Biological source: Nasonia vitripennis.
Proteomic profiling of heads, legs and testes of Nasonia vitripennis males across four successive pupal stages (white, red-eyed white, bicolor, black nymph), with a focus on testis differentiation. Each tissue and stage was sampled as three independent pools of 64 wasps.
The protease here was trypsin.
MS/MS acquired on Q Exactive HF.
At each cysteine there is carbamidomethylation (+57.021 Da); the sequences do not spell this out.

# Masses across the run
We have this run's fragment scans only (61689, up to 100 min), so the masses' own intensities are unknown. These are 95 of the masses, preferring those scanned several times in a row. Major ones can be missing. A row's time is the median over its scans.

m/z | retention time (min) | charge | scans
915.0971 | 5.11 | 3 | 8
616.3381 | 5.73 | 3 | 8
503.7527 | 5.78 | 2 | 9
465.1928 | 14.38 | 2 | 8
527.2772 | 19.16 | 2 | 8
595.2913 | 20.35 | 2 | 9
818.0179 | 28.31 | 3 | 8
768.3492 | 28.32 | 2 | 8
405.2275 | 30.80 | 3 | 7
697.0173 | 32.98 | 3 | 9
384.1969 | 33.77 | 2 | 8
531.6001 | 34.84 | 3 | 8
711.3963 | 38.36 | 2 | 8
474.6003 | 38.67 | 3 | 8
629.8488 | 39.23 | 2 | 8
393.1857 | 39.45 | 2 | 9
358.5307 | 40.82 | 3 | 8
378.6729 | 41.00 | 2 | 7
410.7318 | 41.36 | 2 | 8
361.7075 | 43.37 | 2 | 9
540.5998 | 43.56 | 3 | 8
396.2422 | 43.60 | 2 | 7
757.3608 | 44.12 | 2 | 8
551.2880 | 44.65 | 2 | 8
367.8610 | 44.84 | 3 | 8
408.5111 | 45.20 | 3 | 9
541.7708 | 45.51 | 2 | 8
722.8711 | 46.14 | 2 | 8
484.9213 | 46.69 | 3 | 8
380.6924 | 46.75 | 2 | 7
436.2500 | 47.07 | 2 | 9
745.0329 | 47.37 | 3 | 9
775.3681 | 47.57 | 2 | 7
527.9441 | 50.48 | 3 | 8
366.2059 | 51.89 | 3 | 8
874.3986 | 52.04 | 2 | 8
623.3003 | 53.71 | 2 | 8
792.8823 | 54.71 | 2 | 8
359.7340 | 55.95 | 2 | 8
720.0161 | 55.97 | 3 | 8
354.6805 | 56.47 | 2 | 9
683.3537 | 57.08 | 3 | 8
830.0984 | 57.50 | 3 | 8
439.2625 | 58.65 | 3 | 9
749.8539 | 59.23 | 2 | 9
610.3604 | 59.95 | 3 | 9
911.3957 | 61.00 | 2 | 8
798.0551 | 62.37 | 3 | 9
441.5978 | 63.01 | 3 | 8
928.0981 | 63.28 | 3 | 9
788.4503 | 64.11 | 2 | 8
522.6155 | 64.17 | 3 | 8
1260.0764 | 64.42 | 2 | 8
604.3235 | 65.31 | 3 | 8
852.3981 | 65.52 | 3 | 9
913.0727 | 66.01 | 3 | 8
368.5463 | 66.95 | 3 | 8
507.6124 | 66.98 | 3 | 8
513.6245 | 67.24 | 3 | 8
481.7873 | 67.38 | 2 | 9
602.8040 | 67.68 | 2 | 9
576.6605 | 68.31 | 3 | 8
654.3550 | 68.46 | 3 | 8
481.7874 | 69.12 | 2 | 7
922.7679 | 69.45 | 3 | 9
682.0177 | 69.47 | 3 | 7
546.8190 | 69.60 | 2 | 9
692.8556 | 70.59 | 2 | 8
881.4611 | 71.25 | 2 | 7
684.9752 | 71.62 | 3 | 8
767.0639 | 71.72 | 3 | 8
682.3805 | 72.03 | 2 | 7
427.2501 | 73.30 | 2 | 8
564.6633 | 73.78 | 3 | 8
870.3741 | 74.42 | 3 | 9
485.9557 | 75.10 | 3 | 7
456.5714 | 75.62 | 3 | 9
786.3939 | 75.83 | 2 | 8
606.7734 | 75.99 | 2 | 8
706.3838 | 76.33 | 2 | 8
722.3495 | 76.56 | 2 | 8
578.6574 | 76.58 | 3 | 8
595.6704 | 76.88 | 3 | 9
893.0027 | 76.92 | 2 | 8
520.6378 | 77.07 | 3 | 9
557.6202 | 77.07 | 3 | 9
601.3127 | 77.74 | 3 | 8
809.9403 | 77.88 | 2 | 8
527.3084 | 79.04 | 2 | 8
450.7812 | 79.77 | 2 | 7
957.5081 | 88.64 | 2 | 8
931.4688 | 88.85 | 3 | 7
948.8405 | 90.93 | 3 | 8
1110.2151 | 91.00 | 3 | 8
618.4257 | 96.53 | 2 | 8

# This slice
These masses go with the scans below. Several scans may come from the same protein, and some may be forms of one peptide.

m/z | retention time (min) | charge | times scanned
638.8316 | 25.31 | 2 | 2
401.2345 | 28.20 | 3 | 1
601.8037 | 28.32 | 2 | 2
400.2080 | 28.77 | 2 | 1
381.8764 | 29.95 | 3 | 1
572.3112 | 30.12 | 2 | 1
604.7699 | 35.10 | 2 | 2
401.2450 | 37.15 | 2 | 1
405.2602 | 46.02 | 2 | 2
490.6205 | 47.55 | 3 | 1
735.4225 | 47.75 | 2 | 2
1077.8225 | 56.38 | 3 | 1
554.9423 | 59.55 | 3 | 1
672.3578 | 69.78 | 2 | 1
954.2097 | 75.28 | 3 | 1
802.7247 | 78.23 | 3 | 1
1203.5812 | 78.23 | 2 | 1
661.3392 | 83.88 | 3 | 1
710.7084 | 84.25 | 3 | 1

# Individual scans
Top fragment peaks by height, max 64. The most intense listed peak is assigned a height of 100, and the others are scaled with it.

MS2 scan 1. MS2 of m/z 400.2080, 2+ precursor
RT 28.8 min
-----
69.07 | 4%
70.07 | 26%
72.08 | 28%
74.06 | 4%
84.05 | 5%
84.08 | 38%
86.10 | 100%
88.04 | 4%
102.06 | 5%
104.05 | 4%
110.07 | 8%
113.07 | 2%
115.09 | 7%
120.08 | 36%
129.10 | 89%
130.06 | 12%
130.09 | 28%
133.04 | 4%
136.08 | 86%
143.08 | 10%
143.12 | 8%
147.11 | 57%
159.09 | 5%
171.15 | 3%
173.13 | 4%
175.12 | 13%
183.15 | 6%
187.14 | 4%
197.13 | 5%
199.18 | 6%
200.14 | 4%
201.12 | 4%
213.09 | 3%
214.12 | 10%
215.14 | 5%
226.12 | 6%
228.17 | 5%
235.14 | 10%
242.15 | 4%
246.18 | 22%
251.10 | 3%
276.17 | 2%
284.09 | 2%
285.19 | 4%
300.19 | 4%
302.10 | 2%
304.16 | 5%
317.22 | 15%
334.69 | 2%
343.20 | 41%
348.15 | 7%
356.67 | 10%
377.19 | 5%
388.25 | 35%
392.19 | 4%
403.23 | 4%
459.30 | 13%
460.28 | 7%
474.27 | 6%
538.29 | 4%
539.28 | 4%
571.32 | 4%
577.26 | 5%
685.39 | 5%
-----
Fragment matches: none
Sequence: unassigned

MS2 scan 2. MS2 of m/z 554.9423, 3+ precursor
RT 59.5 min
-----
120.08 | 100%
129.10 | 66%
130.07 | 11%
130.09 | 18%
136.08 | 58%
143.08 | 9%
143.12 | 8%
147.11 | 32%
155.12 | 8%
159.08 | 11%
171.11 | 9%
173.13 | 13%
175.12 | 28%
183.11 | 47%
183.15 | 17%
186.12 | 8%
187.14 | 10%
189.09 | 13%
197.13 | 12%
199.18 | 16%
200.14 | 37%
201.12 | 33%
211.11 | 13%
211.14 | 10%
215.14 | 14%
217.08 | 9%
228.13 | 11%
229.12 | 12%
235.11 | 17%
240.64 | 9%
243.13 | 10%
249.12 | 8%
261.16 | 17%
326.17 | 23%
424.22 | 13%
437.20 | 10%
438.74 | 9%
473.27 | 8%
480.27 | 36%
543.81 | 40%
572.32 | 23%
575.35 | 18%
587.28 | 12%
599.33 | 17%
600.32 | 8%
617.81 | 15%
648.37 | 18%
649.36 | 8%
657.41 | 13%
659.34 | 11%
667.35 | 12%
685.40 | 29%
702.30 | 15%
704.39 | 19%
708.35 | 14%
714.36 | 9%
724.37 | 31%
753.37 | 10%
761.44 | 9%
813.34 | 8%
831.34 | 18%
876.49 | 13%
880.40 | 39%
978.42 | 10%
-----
Fragment matches: y1 +K 147.11; y2 +N 261.16; y3 +Y 424.22; y4 +Y 587.28; y5 +D 702.30; y7 +FE 978.42; b5 572.32; b6 +L 685.40; y1-H2O 129.10; y1-NH3 130.09; y6-H2O 813.34; a6 657.41; Imm-F 120.08; Imm-Y 136.08
Sequence: SNRLTLFEDYYNK (confident, 99%)
From: BRO1 domain-containing protein (A0A7M7QBR5)

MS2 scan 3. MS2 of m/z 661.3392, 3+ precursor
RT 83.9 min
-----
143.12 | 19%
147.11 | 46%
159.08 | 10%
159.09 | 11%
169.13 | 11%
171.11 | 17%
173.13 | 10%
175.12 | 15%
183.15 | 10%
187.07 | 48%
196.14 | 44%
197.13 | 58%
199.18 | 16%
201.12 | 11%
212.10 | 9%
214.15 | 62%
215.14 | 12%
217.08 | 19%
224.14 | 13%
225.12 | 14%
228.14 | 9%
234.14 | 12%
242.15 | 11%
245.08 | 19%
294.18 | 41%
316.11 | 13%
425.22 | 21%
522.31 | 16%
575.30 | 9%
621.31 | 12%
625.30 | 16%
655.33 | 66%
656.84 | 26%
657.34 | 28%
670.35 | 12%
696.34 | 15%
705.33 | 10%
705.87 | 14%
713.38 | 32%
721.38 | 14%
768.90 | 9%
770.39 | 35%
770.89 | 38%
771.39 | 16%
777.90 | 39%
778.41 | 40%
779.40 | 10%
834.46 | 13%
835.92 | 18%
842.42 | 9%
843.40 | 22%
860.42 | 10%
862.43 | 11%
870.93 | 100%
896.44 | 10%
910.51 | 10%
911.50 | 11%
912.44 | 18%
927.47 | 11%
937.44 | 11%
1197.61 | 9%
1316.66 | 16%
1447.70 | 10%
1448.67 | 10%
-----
Fragment matches: y1 +K 147.11; y2 +F 294.18; y3 +M 425.22; y5 +AE 625.30; y6 +A 696.34; y7 +F 843.40; y10++ +RLE 621.31; y11++ +A 656.84; y12++ +I 713.38; y13++ +E 777.90; y14++ +E 842.42; y15++ +G 870.93; y16++ +I 927.47; b2 +QI 242.15; b14++ 779.40; y13-H2O++ 768.90; b2-H2O 224.14; b2-NH3 225.12; b13-H2O++ 705.87; b14-H2O++ 770.39; b14-NH3++ 770.89; b15-H2O++ 835.92; a2 214.15; precursor-H2O+++ 655.33; int. IG-CO 143.12; int. GE-CO 159.08; int. IG 171.11; int. GE 187.07; int. GEE 316.11; y11++ isotope 657.34; y13++ isotope 778.41
Sequence: QIGEEIARLEFAAEMFK (confident, 99%)
From: BRO1 domain-containing protein (A0A7M7QBR5)

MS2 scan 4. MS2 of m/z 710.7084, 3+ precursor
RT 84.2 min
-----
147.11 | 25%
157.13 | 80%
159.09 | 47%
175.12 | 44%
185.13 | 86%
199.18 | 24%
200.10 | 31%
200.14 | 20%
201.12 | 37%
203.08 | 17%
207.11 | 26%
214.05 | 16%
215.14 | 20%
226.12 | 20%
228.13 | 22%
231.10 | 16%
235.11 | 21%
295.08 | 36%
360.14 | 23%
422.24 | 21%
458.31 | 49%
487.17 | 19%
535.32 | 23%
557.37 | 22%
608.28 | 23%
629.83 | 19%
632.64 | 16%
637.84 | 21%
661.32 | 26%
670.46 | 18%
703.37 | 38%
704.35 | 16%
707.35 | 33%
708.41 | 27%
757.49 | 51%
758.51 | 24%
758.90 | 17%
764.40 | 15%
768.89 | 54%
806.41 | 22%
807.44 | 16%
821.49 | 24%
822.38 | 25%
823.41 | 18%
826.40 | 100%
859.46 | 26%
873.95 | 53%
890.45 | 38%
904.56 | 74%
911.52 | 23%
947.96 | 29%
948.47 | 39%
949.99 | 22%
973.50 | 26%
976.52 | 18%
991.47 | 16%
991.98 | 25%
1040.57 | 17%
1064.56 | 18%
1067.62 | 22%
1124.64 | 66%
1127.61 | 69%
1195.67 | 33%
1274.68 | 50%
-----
Fragment matches: y1 +K 147.11; y3 +FQ 422.24; y4 +L 535.32; y7 +TFK 911.52; y8 +E 1040.57; y9 +S 1127.61; y10 +F 1274.68; y10++ 637.84; y12++ +EL 758.90; y14++ +TE 873.95; y16++ +AQ 973.50; b2 +LA 185.13; a2 157.13; int. TEE 360.14
Sequence: LAAQTEELFSETFKLFQK (confident, 99%)
From: BRO1 domain-containing protein (A0A7M7QBR5)

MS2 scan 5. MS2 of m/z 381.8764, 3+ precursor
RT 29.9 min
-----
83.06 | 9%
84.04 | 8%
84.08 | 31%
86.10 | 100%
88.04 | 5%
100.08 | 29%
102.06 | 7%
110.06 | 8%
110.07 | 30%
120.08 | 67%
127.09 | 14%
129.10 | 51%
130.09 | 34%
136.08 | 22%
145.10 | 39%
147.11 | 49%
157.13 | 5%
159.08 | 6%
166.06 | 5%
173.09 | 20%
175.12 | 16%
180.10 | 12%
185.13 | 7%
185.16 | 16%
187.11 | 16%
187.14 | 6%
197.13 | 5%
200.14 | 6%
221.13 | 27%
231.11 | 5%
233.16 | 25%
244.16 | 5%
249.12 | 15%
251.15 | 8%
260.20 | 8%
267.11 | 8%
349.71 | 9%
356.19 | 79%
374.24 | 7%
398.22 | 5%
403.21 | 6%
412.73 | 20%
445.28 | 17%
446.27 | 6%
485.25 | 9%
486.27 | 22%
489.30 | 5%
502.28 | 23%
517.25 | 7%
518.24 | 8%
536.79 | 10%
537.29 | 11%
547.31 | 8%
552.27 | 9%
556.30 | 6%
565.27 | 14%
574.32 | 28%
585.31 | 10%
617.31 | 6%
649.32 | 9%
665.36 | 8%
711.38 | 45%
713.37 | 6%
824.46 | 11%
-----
Fragment matches: y1 +K 147.11; y2 +I 260.20; y4 +GG 374.24; y5 +A 445.28; y6 +E 574.32; y7 +H 711.38; y7++ 356.19; y8 +I 824.46; y8++ 412.73; y9++ +F 486.27; y10++ +T 536.79; b2 +AT 173.09; y1-H2O 129.10; y1-NH3 130.09; y6-H2O 556.30; a2 145.10; int. TF-CO 221.13; int. TF-H2O 231.11; int. TF 249.12; int. IH 251.15; int. HE 267.11; int. FIH 398.22; Imm-E-H2O 84.04; Imm-K-NH3 84.08; Imm-L/I 86.10; Imm-E 102.06; Imm-H 110.07; Imm-F 120.08; y10++ isotope 537.29
Sequence: ATFIHEAGGIK (confident, 99%)
From: BRO1 domain-containing protein (A0A7M7QBR5)

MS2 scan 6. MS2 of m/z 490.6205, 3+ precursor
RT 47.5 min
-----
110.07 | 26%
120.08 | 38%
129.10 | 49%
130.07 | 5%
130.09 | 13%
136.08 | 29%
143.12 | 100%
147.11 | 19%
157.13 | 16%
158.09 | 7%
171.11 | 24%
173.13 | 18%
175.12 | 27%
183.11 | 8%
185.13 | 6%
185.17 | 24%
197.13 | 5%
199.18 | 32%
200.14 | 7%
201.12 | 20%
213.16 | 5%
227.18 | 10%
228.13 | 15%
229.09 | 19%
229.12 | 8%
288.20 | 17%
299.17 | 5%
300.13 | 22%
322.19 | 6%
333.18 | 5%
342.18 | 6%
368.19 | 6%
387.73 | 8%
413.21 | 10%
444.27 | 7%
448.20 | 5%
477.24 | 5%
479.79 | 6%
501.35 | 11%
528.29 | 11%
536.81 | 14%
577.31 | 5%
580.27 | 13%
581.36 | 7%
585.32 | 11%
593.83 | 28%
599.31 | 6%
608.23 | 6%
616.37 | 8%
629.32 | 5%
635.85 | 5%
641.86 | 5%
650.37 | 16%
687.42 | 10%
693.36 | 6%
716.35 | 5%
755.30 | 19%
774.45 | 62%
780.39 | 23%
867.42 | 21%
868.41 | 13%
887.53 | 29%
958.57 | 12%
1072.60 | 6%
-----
Fragment matches: y1 +R 175.12; y4 +KVV 501.35; y5 +D 616.37; y6 +A 687.42; y7 +S 774.45; y7++ 387.73; y8 +I 887.53; y8++ 444.27; y9 +A 958.57; y9++ 479.79; y10 +N 1072.60; y10++ 536.81; y11++ +N 593.83; y12++ +I 650.37; b2 +GI 171.11; y1-NH3 158.09; y11-NH3++ 585.32; y12-NH3++ 641.86; a2 143.12; int. AI-CO 157.13; int. AI 185.13; int. II-CO 199.18; int. IN-CO 200.14; int. II 227.18; int. IN 228.13; int. NN 229.09; int. NAI 299.17; int. NNA 300.13; int. INN 342.18; int. INNA 413.21
Sequence: GIINNAISADKVVR (confident, 99%)
From: BRO1 domain-containing protein (A0A7M7QBR5)
Further peaks fit a co-eluting peptide: LSSLEEFR, 2+, precursor 490.76. Ions: b2 201.12; y2 322.19; y4 580.27; y5 693.36; y6 780.39; y7 867.42

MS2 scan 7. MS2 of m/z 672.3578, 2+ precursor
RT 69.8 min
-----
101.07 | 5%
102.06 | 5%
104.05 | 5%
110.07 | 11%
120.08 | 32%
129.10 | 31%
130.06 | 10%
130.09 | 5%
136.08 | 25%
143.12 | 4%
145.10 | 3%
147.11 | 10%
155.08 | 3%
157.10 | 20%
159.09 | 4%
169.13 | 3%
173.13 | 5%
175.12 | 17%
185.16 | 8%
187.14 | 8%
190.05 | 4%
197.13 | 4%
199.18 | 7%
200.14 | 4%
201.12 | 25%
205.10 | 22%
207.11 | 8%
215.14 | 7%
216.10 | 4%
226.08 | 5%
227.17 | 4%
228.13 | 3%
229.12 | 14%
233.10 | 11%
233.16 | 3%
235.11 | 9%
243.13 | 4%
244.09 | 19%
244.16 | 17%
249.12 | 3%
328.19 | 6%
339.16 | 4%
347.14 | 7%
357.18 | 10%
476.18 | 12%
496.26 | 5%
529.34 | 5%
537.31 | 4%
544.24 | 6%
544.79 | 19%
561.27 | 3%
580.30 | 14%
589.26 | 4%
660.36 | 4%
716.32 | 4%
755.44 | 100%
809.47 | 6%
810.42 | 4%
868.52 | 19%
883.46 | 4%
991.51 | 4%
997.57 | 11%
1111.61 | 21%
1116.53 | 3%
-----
Fragment matches: y1 +R 175.12; y4 +LLQ 529.34; y6 +PE 755.44; y7 +L 868.52; y8 +E 997.57; y9 +N 1111.61; b2 +TM 233.10; b3 +N 347.14; b4 +E 476.18; b5 +L 589.26; a2 205.10; a5 561.27; int. NEL-H2O 339.16; int. NEL 357.18; Imm-Q 101.07; Imm-E 102.06; Imm-M 104.05
Sequence: TMNELPELLQR (probable, 90%)
From: BRO1 domain-containing protein (A0A7M7QBR5)

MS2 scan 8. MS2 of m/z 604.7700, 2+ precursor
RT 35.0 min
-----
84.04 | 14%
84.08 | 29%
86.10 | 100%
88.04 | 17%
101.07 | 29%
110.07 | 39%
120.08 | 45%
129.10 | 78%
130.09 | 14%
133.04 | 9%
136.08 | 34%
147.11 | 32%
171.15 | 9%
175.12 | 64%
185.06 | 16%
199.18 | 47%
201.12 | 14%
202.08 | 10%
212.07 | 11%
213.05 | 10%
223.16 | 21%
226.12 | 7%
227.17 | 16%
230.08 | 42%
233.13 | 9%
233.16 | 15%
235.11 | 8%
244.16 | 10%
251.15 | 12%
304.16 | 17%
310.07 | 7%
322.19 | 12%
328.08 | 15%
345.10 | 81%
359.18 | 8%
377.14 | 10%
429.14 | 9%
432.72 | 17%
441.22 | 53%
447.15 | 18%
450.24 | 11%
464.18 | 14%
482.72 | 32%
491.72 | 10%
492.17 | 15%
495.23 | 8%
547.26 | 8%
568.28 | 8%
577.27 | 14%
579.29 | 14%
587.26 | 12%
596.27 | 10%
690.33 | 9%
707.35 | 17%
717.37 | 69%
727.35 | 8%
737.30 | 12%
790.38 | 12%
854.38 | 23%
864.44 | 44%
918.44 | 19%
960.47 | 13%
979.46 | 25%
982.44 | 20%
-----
Fragment matches: y1 +R 175.12; y2 +E 304.16; y3 +H 441.22; y5 +IY 717.37; y6 +F 864.44; y6++ 432.72; y7 +D 979.46; y8++ +N 547.26; b2 +DN 230.08; b3 +D 345.10; b2-H2O 212.07; b2-NH3 213.05; b3-NH3 328.08; a1 88.04; a2 202.08; int. NDF 377.14; Imm-E-H2O 84.04; Imm-L/I 86.10; Imm-H 110.07; Imm-F 120.08; Imm-Y 136.08
Sequence: DNDFIYHER (confident, 99%)
From: BRO1 domain-containing protein (A0A7M7QBR5)
Further peaks fit a co-eluting peptide: LLQM[+15.9949]QEQFR, 2+, precursor 604.81. Ions: b2 227.17; y2 322.19; y3 450.24; y4 579.29; y5 707.35; y6 854.38; y7 982.44

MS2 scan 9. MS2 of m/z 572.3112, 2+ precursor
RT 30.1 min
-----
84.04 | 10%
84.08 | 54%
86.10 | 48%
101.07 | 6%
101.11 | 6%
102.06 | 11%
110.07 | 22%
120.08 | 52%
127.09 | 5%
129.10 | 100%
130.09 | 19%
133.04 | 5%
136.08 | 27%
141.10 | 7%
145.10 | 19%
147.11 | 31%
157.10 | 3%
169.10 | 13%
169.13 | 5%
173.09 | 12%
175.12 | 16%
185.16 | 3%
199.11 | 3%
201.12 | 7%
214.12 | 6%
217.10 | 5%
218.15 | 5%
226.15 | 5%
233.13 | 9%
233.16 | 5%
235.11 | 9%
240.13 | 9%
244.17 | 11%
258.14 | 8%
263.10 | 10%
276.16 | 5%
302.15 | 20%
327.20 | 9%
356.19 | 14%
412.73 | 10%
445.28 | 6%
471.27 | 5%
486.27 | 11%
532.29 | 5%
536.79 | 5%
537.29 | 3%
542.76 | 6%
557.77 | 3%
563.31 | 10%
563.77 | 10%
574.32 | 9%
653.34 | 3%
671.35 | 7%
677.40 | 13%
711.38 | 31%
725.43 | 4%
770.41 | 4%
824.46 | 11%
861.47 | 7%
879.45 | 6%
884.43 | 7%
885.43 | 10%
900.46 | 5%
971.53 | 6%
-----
The same neutral mass as scan 5, at another charge and at about the same time. Shared peaks include scan 5's y5, y6, y7, y7++, y8, y8++, y9++ and y10++.
Fragment matches: y1 +K 147.11; y5 445.28; y6 +E 574.32; y7 +H 711.38; y7++ 356.19; y8 +I 824.46; y8++ 412.73; y9 +F 971.53; y9++ 486.27; y10++ +T 536.79; b2 +AT 173.09; b9 884.43; y1-H2O 129.10; y1-NH3 130.09; b3-H2O 302.15; a2 145.10; precursor-H2O++ 563.31; Imm-E-H2O 84.04; Imm-K-NH3 84.08; Imm-L/I 86.10; Imm-K 101.11; Imm-E 102.06; Imm-H 110.07; Imm-F 120.08
Sequence: ATFIHEAGGIK (confident, 99%)
From: BRO1 domain-containing protein (A0A7M7QBR5)

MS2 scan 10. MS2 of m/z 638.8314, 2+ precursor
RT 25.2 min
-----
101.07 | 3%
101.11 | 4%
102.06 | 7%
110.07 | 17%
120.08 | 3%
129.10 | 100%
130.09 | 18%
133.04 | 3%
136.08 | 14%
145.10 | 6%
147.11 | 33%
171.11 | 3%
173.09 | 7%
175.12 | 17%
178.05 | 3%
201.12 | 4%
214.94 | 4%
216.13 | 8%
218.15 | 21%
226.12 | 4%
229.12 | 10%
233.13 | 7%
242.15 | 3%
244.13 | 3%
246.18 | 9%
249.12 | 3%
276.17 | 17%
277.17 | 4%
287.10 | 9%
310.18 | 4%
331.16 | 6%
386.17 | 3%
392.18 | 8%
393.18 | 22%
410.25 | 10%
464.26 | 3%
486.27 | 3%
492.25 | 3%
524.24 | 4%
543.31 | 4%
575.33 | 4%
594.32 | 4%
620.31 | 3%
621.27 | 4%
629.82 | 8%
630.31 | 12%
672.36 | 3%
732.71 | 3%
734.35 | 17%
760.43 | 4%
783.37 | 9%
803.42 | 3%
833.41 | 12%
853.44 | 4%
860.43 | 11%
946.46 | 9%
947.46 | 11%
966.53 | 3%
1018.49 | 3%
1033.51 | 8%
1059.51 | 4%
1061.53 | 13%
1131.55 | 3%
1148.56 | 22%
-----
Fragment matches: y1 +K 147.11; y2 +A 218.15; y5 +CEI 620.31; y6 +N 734.35; y7 +V 833.41; y9 +DL 1061.53; y10 +S 1148.56; b2 +KS 216.13; b3 +D 331.16; b5 +LV 543.31; b9 1059.51; y1-H2O 129.10; y1-NH3 130.09; y2-NH3 201.12; a1 101.11; precursor-H2O++ 629.82; precursor-NH3++ 630.31; Imm-E 102.06; Imm-C(cam) 133.04
Sequence: KSDLVNCEIAK (confident, 99%)
From: BRO1 domain-containing protein (A0A7M7QBR5)

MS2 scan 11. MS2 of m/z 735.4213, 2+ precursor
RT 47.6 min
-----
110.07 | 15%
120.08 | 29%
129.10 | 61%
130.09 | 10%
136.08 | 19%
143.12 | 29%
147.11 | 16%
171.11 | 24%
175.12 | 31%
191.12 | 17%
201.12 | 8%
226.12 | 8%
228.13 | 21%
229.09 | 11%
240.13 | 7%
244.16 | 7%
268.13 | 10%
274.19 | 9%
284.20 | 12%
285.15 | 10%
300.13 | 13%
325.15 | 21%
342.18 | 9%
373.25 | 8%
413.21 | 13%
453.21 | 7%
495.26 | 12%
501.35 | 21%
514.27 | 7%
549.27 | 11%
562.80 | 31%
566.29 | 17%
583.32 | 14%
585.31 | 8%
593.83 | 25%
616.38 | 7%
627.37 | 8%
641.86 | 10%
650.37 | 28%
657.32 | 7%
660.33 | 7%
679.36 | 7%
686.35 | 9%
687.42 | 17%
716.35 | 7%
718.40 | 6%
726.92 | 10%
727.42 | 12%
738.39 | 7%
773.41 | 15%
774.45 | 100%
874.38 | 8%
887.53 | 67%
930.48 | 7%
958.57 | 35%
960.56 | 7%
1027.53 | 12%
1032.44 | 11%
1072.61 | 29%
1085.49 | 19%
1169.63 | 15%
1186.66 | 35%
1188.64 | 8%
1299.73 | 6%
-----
The same neutral mass as scan 6, at another charge and at about the same time. Shared peaks include that scan's y5, y6, y7, y8, y9, y10, y11++ and y12++.
Fragment matches: y1 +R 175.12; y2 +V 274.19; y3 +V 373.25; y4 +K 501.35; y5 +D 616.38; y6 +A 687.42; y7 +S 774.45; y8 +I 887.53; y9 +A 958.57; y10 +N 1072.61; y11 +N 1186.66; y11++ 593.83; y12 +I 1299.73; y12++ 650.37; b2 +GI 171.11; b3 +I 284.20; b6 +NNA 583.32; y11-NH3 1169.63; y11-NH3++ 585.31; y12-NH3++ 641.86; b5-NH3 495.26; b6-NH3 566.29; a2 143.12; precursor-NH3++ 726.92; int. IS 201.12; int. IN 228.13; int. NN 229.09; int. NNA 300.13; int. INN 342.18; int. INNA 413.21; precursor-NH3++ isotope 727.42
Sequence: GIINNAISADKVVR (probable, 90%)
From: BRO1 domain-containing protein (A0A7M7QBR5)

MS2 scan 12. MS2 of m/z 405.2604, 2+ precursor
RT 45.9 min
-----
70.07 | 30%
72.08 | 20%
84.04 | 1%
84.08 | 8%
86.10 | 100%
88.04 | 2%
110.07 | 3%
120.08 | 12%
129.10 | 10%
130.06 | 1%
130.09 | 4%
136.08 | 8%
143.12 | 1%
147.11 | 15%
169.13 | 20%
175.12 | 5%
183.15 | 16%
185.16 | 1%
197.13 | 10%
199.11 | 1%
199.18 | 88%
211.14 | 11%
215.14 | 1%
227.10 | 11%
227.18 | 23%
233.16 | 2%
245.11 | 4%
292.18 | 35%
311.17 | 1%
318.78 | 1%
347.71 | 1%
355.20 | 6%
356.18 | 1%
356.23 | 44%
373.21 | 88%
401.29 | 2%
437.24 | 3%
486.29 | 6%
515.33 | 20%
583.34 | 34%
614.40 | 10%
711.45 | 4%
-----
Fragment matches: y1 +K 147.11; y3 +PE 373.21; y4 +L 486.29; y5 +P 583.34; y5++ 292.18; b2 +LL 227.18; y1-H2O 129.10; y1-NH3 130.09; y3-H2O 355.20; y3-NH3 356.18; a2 199.18; int. LP-CO 183.15; int. PE-CO 199.11; int. LP 211.14; int. PE 227.10; int. PLPE 437.24; Imm-P 70.07; Imm-E-H2O 84.04; Imm-K-NH3 84.08; Imm-L/I 86.10
Sequence: LLPLPEK (probable, 95%)
From: BRO1 domain-containing protein (A0A7M7QBR5)
Further peaks fit a co-eluting peptide: VPVNLLR, 2+, precursor 405.76. Ions: y1 175.12; b2 197.13; y3 401.29; y4 515.33; y5 614.40; y6 711.45

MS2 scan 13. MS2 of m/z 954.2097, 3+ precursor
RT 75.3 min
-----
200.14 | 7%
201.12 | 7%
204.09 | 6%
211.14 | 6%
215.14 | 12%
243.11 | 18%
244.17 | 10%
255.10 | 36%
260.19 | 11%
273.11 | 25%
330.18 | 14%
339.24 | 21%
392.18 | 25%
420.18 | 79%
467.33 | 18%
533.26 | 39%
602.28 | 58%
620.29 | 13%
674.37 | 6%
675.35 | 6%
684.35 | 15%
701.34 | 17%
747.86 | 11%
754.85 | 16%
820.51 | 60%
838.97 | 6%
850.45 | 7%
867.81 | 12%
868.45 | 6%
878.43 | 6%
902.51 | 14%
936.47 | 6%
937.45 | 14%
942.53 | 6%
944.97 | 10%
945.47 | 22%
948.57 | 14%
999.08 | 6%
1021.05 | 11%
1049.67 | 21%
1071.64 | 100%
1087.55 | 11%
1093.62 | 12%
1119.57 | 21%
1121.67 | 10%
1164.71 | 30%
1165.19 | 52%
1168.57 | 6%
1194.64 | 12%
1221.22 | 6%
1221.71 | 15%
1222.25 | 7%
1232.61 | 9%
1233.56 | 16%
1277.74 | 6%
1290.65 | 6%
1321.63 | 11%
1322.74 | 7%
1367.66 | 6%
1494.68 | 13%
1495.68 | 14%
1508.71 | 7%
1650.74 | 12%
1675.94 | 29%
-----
Fragment matches: y2 +IK 260.19; y7 820.51; y9 +TK 1049.67; y11 +DI 1277.74; y15 1675.94; y16++ +K 902.51; y19++ +PLK 1071.64; y22++ +ISV 1221.22; b2 +[+42.0106]-TE 273.11; b3 +F 420.18; b4 +I 533.26; b5 +S 620.29; b18++ 1021.05; b21++ +PLH 1194.64; b2-H2O 255.10; b5-H2O 602.28; b6-H2O 701.34; a3 392.18; int. IS 201.12; int. PL 211.14; int. IT 215.14; int. PLK 339.24; int. PLKK 467.33
Sequence: [+42.0106]-TEFISVPLKKPSDVDITKPLHNVIK (confident, 99%)
From: BRO1 domain-containing protein (A0A7M7QBR5)

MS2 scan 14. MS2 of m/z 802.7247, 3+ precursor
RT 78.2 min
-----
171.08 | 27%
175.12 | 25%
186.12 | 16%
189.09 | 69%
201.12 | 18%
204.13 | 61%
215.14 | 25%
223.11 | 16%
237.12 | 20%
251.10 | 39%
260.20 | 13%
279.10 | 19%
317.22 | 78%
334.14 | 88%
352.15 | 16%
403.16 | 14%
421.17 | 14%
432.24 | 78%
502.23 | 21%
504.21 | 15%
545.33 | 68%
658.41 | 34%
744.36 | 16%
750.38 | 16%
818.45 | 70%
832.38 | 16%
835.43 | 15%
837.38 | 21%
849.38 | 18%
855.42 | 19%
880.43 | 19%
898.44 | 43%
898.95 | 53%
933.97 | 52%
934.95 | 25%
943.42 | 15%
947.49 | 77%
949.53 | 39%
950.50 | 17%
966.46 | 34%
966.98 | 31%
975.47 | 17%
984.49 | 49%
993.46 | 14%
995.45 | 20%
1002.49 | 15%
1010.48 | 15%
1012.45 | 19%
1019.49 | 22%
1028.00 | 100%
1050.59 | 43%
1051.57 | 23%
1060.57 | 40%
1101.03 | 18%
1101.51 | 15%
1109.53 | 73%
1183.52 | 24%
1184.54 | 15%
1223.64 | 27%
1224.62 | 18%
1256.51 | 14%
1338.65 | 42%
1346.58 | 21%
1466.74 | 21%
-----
Fragment matches: y2 +GK 204.13; y3 +L 317.22; y4 +D 432.24; y5 +I 545.33; y6 +I 658.41; y7 +C 818.45; y8 +E 947.49; y9 +L 1060.57; y10 +Y 1223.64; y11 +D 1338.65; y12 +K 1466.74; y15++ +SNQ 898.44; y16++ +A 933.97; y17++ +T 984.49; y18++ +S 1028.00; y19++ +Y 1109.53; b2 +ST 189.09; b3 +Y 352.15; b11 1183.52; b12 +Y 1346.58; y2-H2O 186.12; y17-H2O++ 975.47; y18-NH3++ 1019.49; y19-NH3++ 1101.03; b2-H2O 171.08; b3-H2O 334.14; b4-H2O 421.17; int. YS-CO 223.11; int. YS 251.10; int. DY 279.10; int. LEC 403.16; int. CIID 502.23; y15++ isotope 898.95
Sequence: STYSTASNQKDYLECIIDLGK (confident, 99%)
From: BRO1 domain-containing protein (A0A7M7QBR5)

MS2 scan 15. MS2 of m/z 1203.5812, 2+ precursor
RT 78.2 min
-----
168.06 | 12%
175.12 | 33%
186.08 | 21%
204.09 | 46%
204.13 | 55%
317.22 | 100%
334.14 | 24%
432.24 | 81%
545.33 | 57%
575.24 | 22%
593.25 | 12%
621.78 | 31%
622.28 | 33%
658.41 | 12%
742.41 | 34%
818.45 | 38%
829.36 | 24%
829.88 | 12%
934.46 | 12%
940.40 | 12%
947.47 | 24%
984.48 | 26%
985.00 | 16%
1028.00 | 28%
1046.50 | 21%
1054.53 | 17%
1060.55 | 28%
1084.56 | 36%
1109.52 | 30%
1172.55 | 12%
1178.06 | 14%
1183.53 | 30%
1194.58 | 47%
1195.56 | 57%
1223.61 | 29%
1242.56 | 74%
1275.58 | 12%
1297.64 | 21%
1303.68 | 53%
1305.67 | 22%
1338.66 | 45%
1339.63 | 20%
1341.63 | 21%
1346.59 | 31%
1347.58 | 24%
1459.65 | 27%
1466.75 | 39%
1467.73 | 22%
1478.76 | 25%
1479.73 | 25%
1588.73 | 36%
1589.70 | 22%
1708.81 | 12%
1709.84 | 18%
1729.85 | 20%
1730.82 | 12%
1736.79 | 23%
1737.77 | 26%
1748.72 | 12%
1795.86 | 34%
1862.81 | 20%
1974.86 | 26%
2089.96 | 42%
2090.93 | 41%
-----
Same neutral mass as scan 14, at another charge and at about the same time. The peaks in common include that scan's y6, y7, y8, y11, y12, y17++, y18++ and y19++.
Fragment matches: y2 +GK 204.13; y3 +L 317.22; y4 +D 432.24; y5 +I 545.33; y6 +I 658.41; y7 +C 818.45; y8 +E 947.47; y11 +DYL 1338.66; y12 +K 1466.75; y15 +SNQ 1795.86; y17++ +TA 984.48; y18++ +S 1028.00; y19++ +Y 1109.52; b9 940.40; b11 +KD 1183.53; b12 +Y 1346.59; b13 +L 1459.65; b14 +E 1588.73; b15 +C 1748.72; b18 +IID 2089.96; b3-H2O 334.14; b6-H2O 593.25; precursor-H2O++ 1194.58
Sequence: STYSTASNQKDYLECIIDLGK (confident, 99%)
From: BRO1 domain-containing protein (A0A7M7QBR5)

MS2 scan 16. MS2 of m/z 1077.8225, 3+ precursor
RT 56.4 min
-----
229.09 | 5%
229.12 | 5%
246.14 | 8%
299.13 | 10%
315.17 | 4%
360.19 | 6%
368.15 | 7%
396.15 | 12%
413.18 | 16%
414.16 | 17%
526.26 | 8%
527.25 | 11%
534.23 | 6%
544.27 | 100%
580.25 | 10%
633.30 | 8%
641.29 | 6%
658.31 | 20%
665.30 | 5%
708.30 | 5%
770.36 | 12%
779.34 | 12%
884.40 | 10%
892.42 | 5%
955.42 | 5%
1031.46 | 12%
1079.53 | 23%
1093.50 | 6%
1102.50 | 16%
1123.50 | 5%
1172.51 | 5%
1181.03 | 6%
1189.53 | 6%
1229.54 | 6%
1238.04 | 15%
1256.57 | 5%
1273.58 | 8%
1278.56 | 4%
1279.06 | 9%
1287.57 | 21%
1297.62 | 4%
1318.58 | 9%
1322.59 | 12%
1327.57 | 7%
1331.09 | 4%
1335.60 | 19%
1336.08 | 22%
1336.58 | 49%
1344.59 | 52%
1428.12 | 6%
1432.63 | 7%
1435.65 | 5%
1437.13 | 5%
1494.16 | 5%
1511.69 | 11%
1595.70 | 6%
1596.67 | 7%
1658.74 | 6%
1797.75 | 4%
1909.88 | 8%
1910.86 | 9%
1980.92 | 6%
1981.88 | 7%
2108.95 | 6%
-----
Fragment matches: y2 +NL 246.14; y4 +GG 360.19; y6 +PS 544.27; y7 +N 658.31; y11 1123.50; y13 +AQ 1322.59; b4 534.23; b5 +V 633.30; b6 +H 770.36; b7 +N 884.40; b8 +F 1031.46; b9 +A 1102.50; b10 +S 1189.53; b11 +E 1318.58; b12 +N 1432.63; b13 +Y 1595.70; b16 +SNI 1909.88; b16++ 955.42; b17 +A 1980.92; b18 +Q 2108.95; b20++ +HD 1181.03; b21++ +N 1238.04; b22++ +V 1287.57; b23++ +N 1344.59; y2-NH3 229.12; y6-H2O 526.26; y6-NH3 527.25; y7-NH3 641.29; b10-NH3 1172.51; b12-NH3++ 708.30; b21-NH3++ 1229.54; b22-H2O++ 1278.56; b22-NH3++ 1279.06; b23-H2O++ 1335.60; b23-NH3++ 1336.08; b25-NH3++ 1428.12; int. GGN 229.09; int. NPS 299.13; int. SNI 315.17; int. PSGGN 413.18; b23-NH3++ isotope 1336.58
Sequence: YNQQVHNFASENYSNIAQHDNVNPSGGNL (confident, 99%)
From: BRO1 domain-containing protein (A0A7M7QBR5)

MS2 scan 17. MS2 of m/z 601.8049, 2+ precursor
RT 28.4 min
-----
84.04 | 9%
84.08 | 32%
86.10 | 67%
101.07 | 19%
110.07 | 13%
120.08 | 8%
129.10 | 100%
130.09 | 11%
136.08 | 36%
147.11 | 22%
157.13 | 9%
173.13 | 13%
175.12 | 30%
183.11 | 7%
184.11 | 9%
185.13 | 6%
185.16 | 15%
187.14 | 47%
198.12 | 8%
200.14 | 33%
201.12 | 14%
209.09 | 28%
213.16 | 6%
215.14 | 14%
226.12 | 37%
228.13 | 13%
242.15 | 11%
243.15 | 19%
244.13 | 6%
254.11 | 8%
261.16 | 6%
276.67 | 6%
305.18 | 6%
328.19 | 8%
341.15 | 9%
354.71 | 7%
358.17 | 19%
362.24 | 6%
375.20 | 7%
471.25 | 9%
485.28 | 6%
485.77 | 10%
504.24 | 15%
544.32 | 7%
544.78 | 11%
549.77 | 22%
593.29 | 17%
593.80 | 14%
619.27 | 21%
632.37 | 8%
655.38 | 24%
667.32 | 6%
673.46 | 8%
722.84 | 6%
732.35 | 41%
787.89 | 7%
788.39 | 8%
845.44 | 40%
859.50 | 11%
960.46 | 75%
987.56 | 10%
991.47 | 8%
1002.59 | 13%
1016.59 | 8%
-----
Fragment matches: y1 +R 175.12; y3 +AE 375.20; y4 +E 504.24; y5 +D 619.27; y6 +L 732.35; y7 +I 845.44; y8 +D 960.46; y9++ +K 544.78; b2 +NK 243.15; b3 +D 358.17; b4 +I 471.25; b2-NH3 226.12; b3-NH3 341.15; precursor-NH3++ 593.29; Imm-E-H2O 84.04; Imm-K-NH3 84.08; Imm-L/I 86.10
Sequence: NKDILDEAER (confident, 99%)
From: BRO1 domain-containing protein (A0A7M7QBR5)

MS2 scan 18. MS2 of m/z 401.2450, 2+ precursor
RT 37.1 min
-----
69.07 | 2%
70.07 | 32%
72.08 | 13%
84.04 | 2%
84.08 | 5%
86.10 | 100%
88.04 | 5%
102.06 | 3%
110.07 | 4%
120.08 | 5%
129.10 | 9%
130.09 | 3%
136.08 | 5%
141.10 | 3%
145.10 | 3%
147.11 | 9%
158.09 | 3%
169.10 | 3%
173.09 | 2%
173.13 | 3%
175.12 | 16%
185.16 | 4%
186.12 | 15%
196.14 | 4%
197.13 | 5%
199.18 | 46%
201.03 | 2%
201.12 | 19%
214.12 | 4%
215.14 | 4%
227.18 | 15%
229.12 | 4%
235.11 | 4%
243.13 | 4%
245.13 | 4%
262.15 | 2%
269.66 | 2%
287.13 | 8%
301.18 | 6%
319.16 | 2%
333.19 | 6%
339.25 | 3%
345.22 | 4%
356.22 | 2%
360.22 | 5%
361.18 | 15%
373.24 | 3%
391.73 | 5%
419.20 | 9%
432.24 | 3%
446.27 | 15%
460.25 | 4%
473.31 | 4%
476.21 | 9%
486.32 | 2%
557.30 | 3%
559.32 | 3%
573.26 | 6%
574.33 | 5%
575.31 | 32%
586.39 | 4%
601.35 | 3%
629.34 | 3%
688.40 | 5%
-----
Fragment matches: y1 +R 175.12; y2 +S 262.15; y3 +A 333.19; y4 +I 446.27; y5 +E 575.31; y6 +L 688.40; b2 +IL 227.18; b3 +E 356.22; y1-NH3 158.09; y2-NH3 245.13; y5-H2O 557.30; a2 199.18; int. LE-CO 215.14; int. LE 243.13; Imm-E-H2O 84.04; Imm-L/I 86.10; Imm-E 102.06
Sequence: ILEIASR (confident, 99%)
From: BRO1 domain-containing protein (A0A7M7QBR5)

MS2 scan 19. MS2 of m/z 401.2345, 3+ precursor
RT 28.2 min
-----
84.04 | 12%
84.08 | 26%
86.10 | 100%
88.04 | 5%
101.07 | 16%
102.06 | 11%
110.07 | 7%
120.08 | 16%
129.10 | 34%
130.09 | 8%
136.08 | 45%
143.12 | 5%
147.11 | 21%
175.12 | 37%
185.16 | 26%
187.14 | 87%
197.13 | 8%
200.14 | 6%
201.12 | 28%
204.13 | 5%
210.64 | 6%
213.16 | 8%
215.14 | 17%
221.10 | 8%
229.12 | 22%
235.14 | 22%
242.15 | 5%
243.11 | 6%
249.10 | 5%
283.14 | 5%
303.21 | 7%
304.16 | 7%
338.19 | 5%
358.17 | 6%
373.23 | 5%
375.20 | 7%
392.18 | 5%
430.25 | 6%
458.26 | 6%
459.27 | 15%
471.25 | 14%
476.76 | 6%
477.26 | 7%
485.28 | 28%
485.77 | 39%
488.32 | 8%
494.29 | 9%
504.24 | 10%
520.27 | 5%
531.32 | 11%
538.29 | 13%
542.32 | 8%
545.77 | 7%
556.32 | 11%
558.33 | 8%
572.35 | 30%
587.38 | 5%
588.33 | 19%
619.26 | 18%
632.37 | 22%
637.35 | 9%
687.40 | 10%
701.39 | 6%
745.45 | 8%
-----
Fragment matches: y1 +R 175.12; y2 +K 303.21; y4 +EV 531.32; y5 +T 632.37; y6 +L 745.45; y6++ 373.23; y7++ +N 430.25; y8++ +Q 494.29; b2 +TL 215.14; y8-H2O++ 485.28; y8-NH3++ 485.77; b2-H2O 197.13; a2 187.14; Imm-E-H2O 84.04; Imm-K-NH3 84.08; Imm-L/I 86.10; Imm-Q 101.07; Imm-E 102.06
Sequence: TLQNLTEVKR (confident, 99%)
From: BRO1 domain-containing protein (A0A7M7QBR5)

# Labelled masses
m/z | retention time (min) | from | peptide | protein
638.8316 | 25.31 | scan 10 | KSDLVNCEIAK | BRO1 domain-containing protein (A0A7M7QBR5)
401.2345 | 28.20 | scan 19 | TLQNLTEVKR | BRO1 domain-containing protein (A0A7M7QBR5)
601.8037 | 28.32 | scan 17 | NKDILDEAER | BRO1 domain-containing protein (A0A7M7QBR5)
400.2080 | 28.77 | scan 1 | unknown | -
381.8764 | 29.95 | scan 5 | ATFIHEAGGIK | BRO1 domain-containing protein (A0A7M7QBR5)
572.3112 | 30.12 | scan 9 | ATFIHEAGGIK | BRO1 domain-containing protein (A0A7M7QBR5)
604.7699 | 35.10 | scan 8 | DNDFIYHER | BRO1 domain-containing protein (A0A7M7QBR5)
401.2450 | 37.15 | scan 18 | ILEIASR | BRO1 domain-containing protein (A0A7M7QBR5)
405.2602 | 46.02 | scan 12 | LLPLPEK | BRO1 domain-containing protein (A0A7M7QBR5)
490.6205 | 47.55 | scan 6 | GIINNAISADKVVR | BRO1 domain-containing protein (A0A7M7QBR5)
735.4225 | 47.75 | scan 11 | GIINNAISADKVVR | BRO1 domain-containing protein (A0A7M7QBR5)
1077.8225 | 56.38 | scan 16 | YNQQVHNFASENYSNIAQHDNVNPSGGNL | BRO1 domain-containing protein (A0A7M7QBR5)
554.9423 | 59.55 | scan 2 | SNRLTLFEDYYNK | BRO1 domain-containing protein (A0A7M7QBR5)
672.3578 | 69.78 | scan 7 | TMNELPELLQR | BRO1 domain-containing protein (A0A7M7QBR5)
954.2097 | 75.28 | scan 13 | [+42.0106]-TEFISVPLKKPSDVDITKPLHNVIK | BRO1 domain-containing protein (A0A7M7QBR5)
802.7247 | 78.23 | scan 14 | STYSTASNQKDYLECIIDLGK | BRO1 domain-containing protein (A0A7M7QBR5)
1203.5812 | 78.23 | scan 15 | STYSTASNQKDYLECIIDLGK | BRO1 domain-containing protein (A0A7M7QBR5)
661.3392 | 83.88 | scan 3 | QIGEEIARLEFAAEMFK | BRO1 domain-containing protein (A0A7M7QBR5)
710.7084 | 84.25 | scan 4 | LAAQTEELFSETFKLFQK | BRO1 domain-containing protein (A0A7M7QBR5)

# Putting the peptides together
- Scans 2, 3, 4, 5, 6, 7, 8, 9, 10, 11, 12, 13, 14, 15, 16, 17, 18 and 19: 15 peptides of BRO1 domain-containing protein (A0A7M7QBR5). These scans cover residues 2-47, 212-229, 268-284, 290-321, 339-345, 373-383, 420-430, 435-455, 496-509, 611-617 and 781-809 of its 809 residues.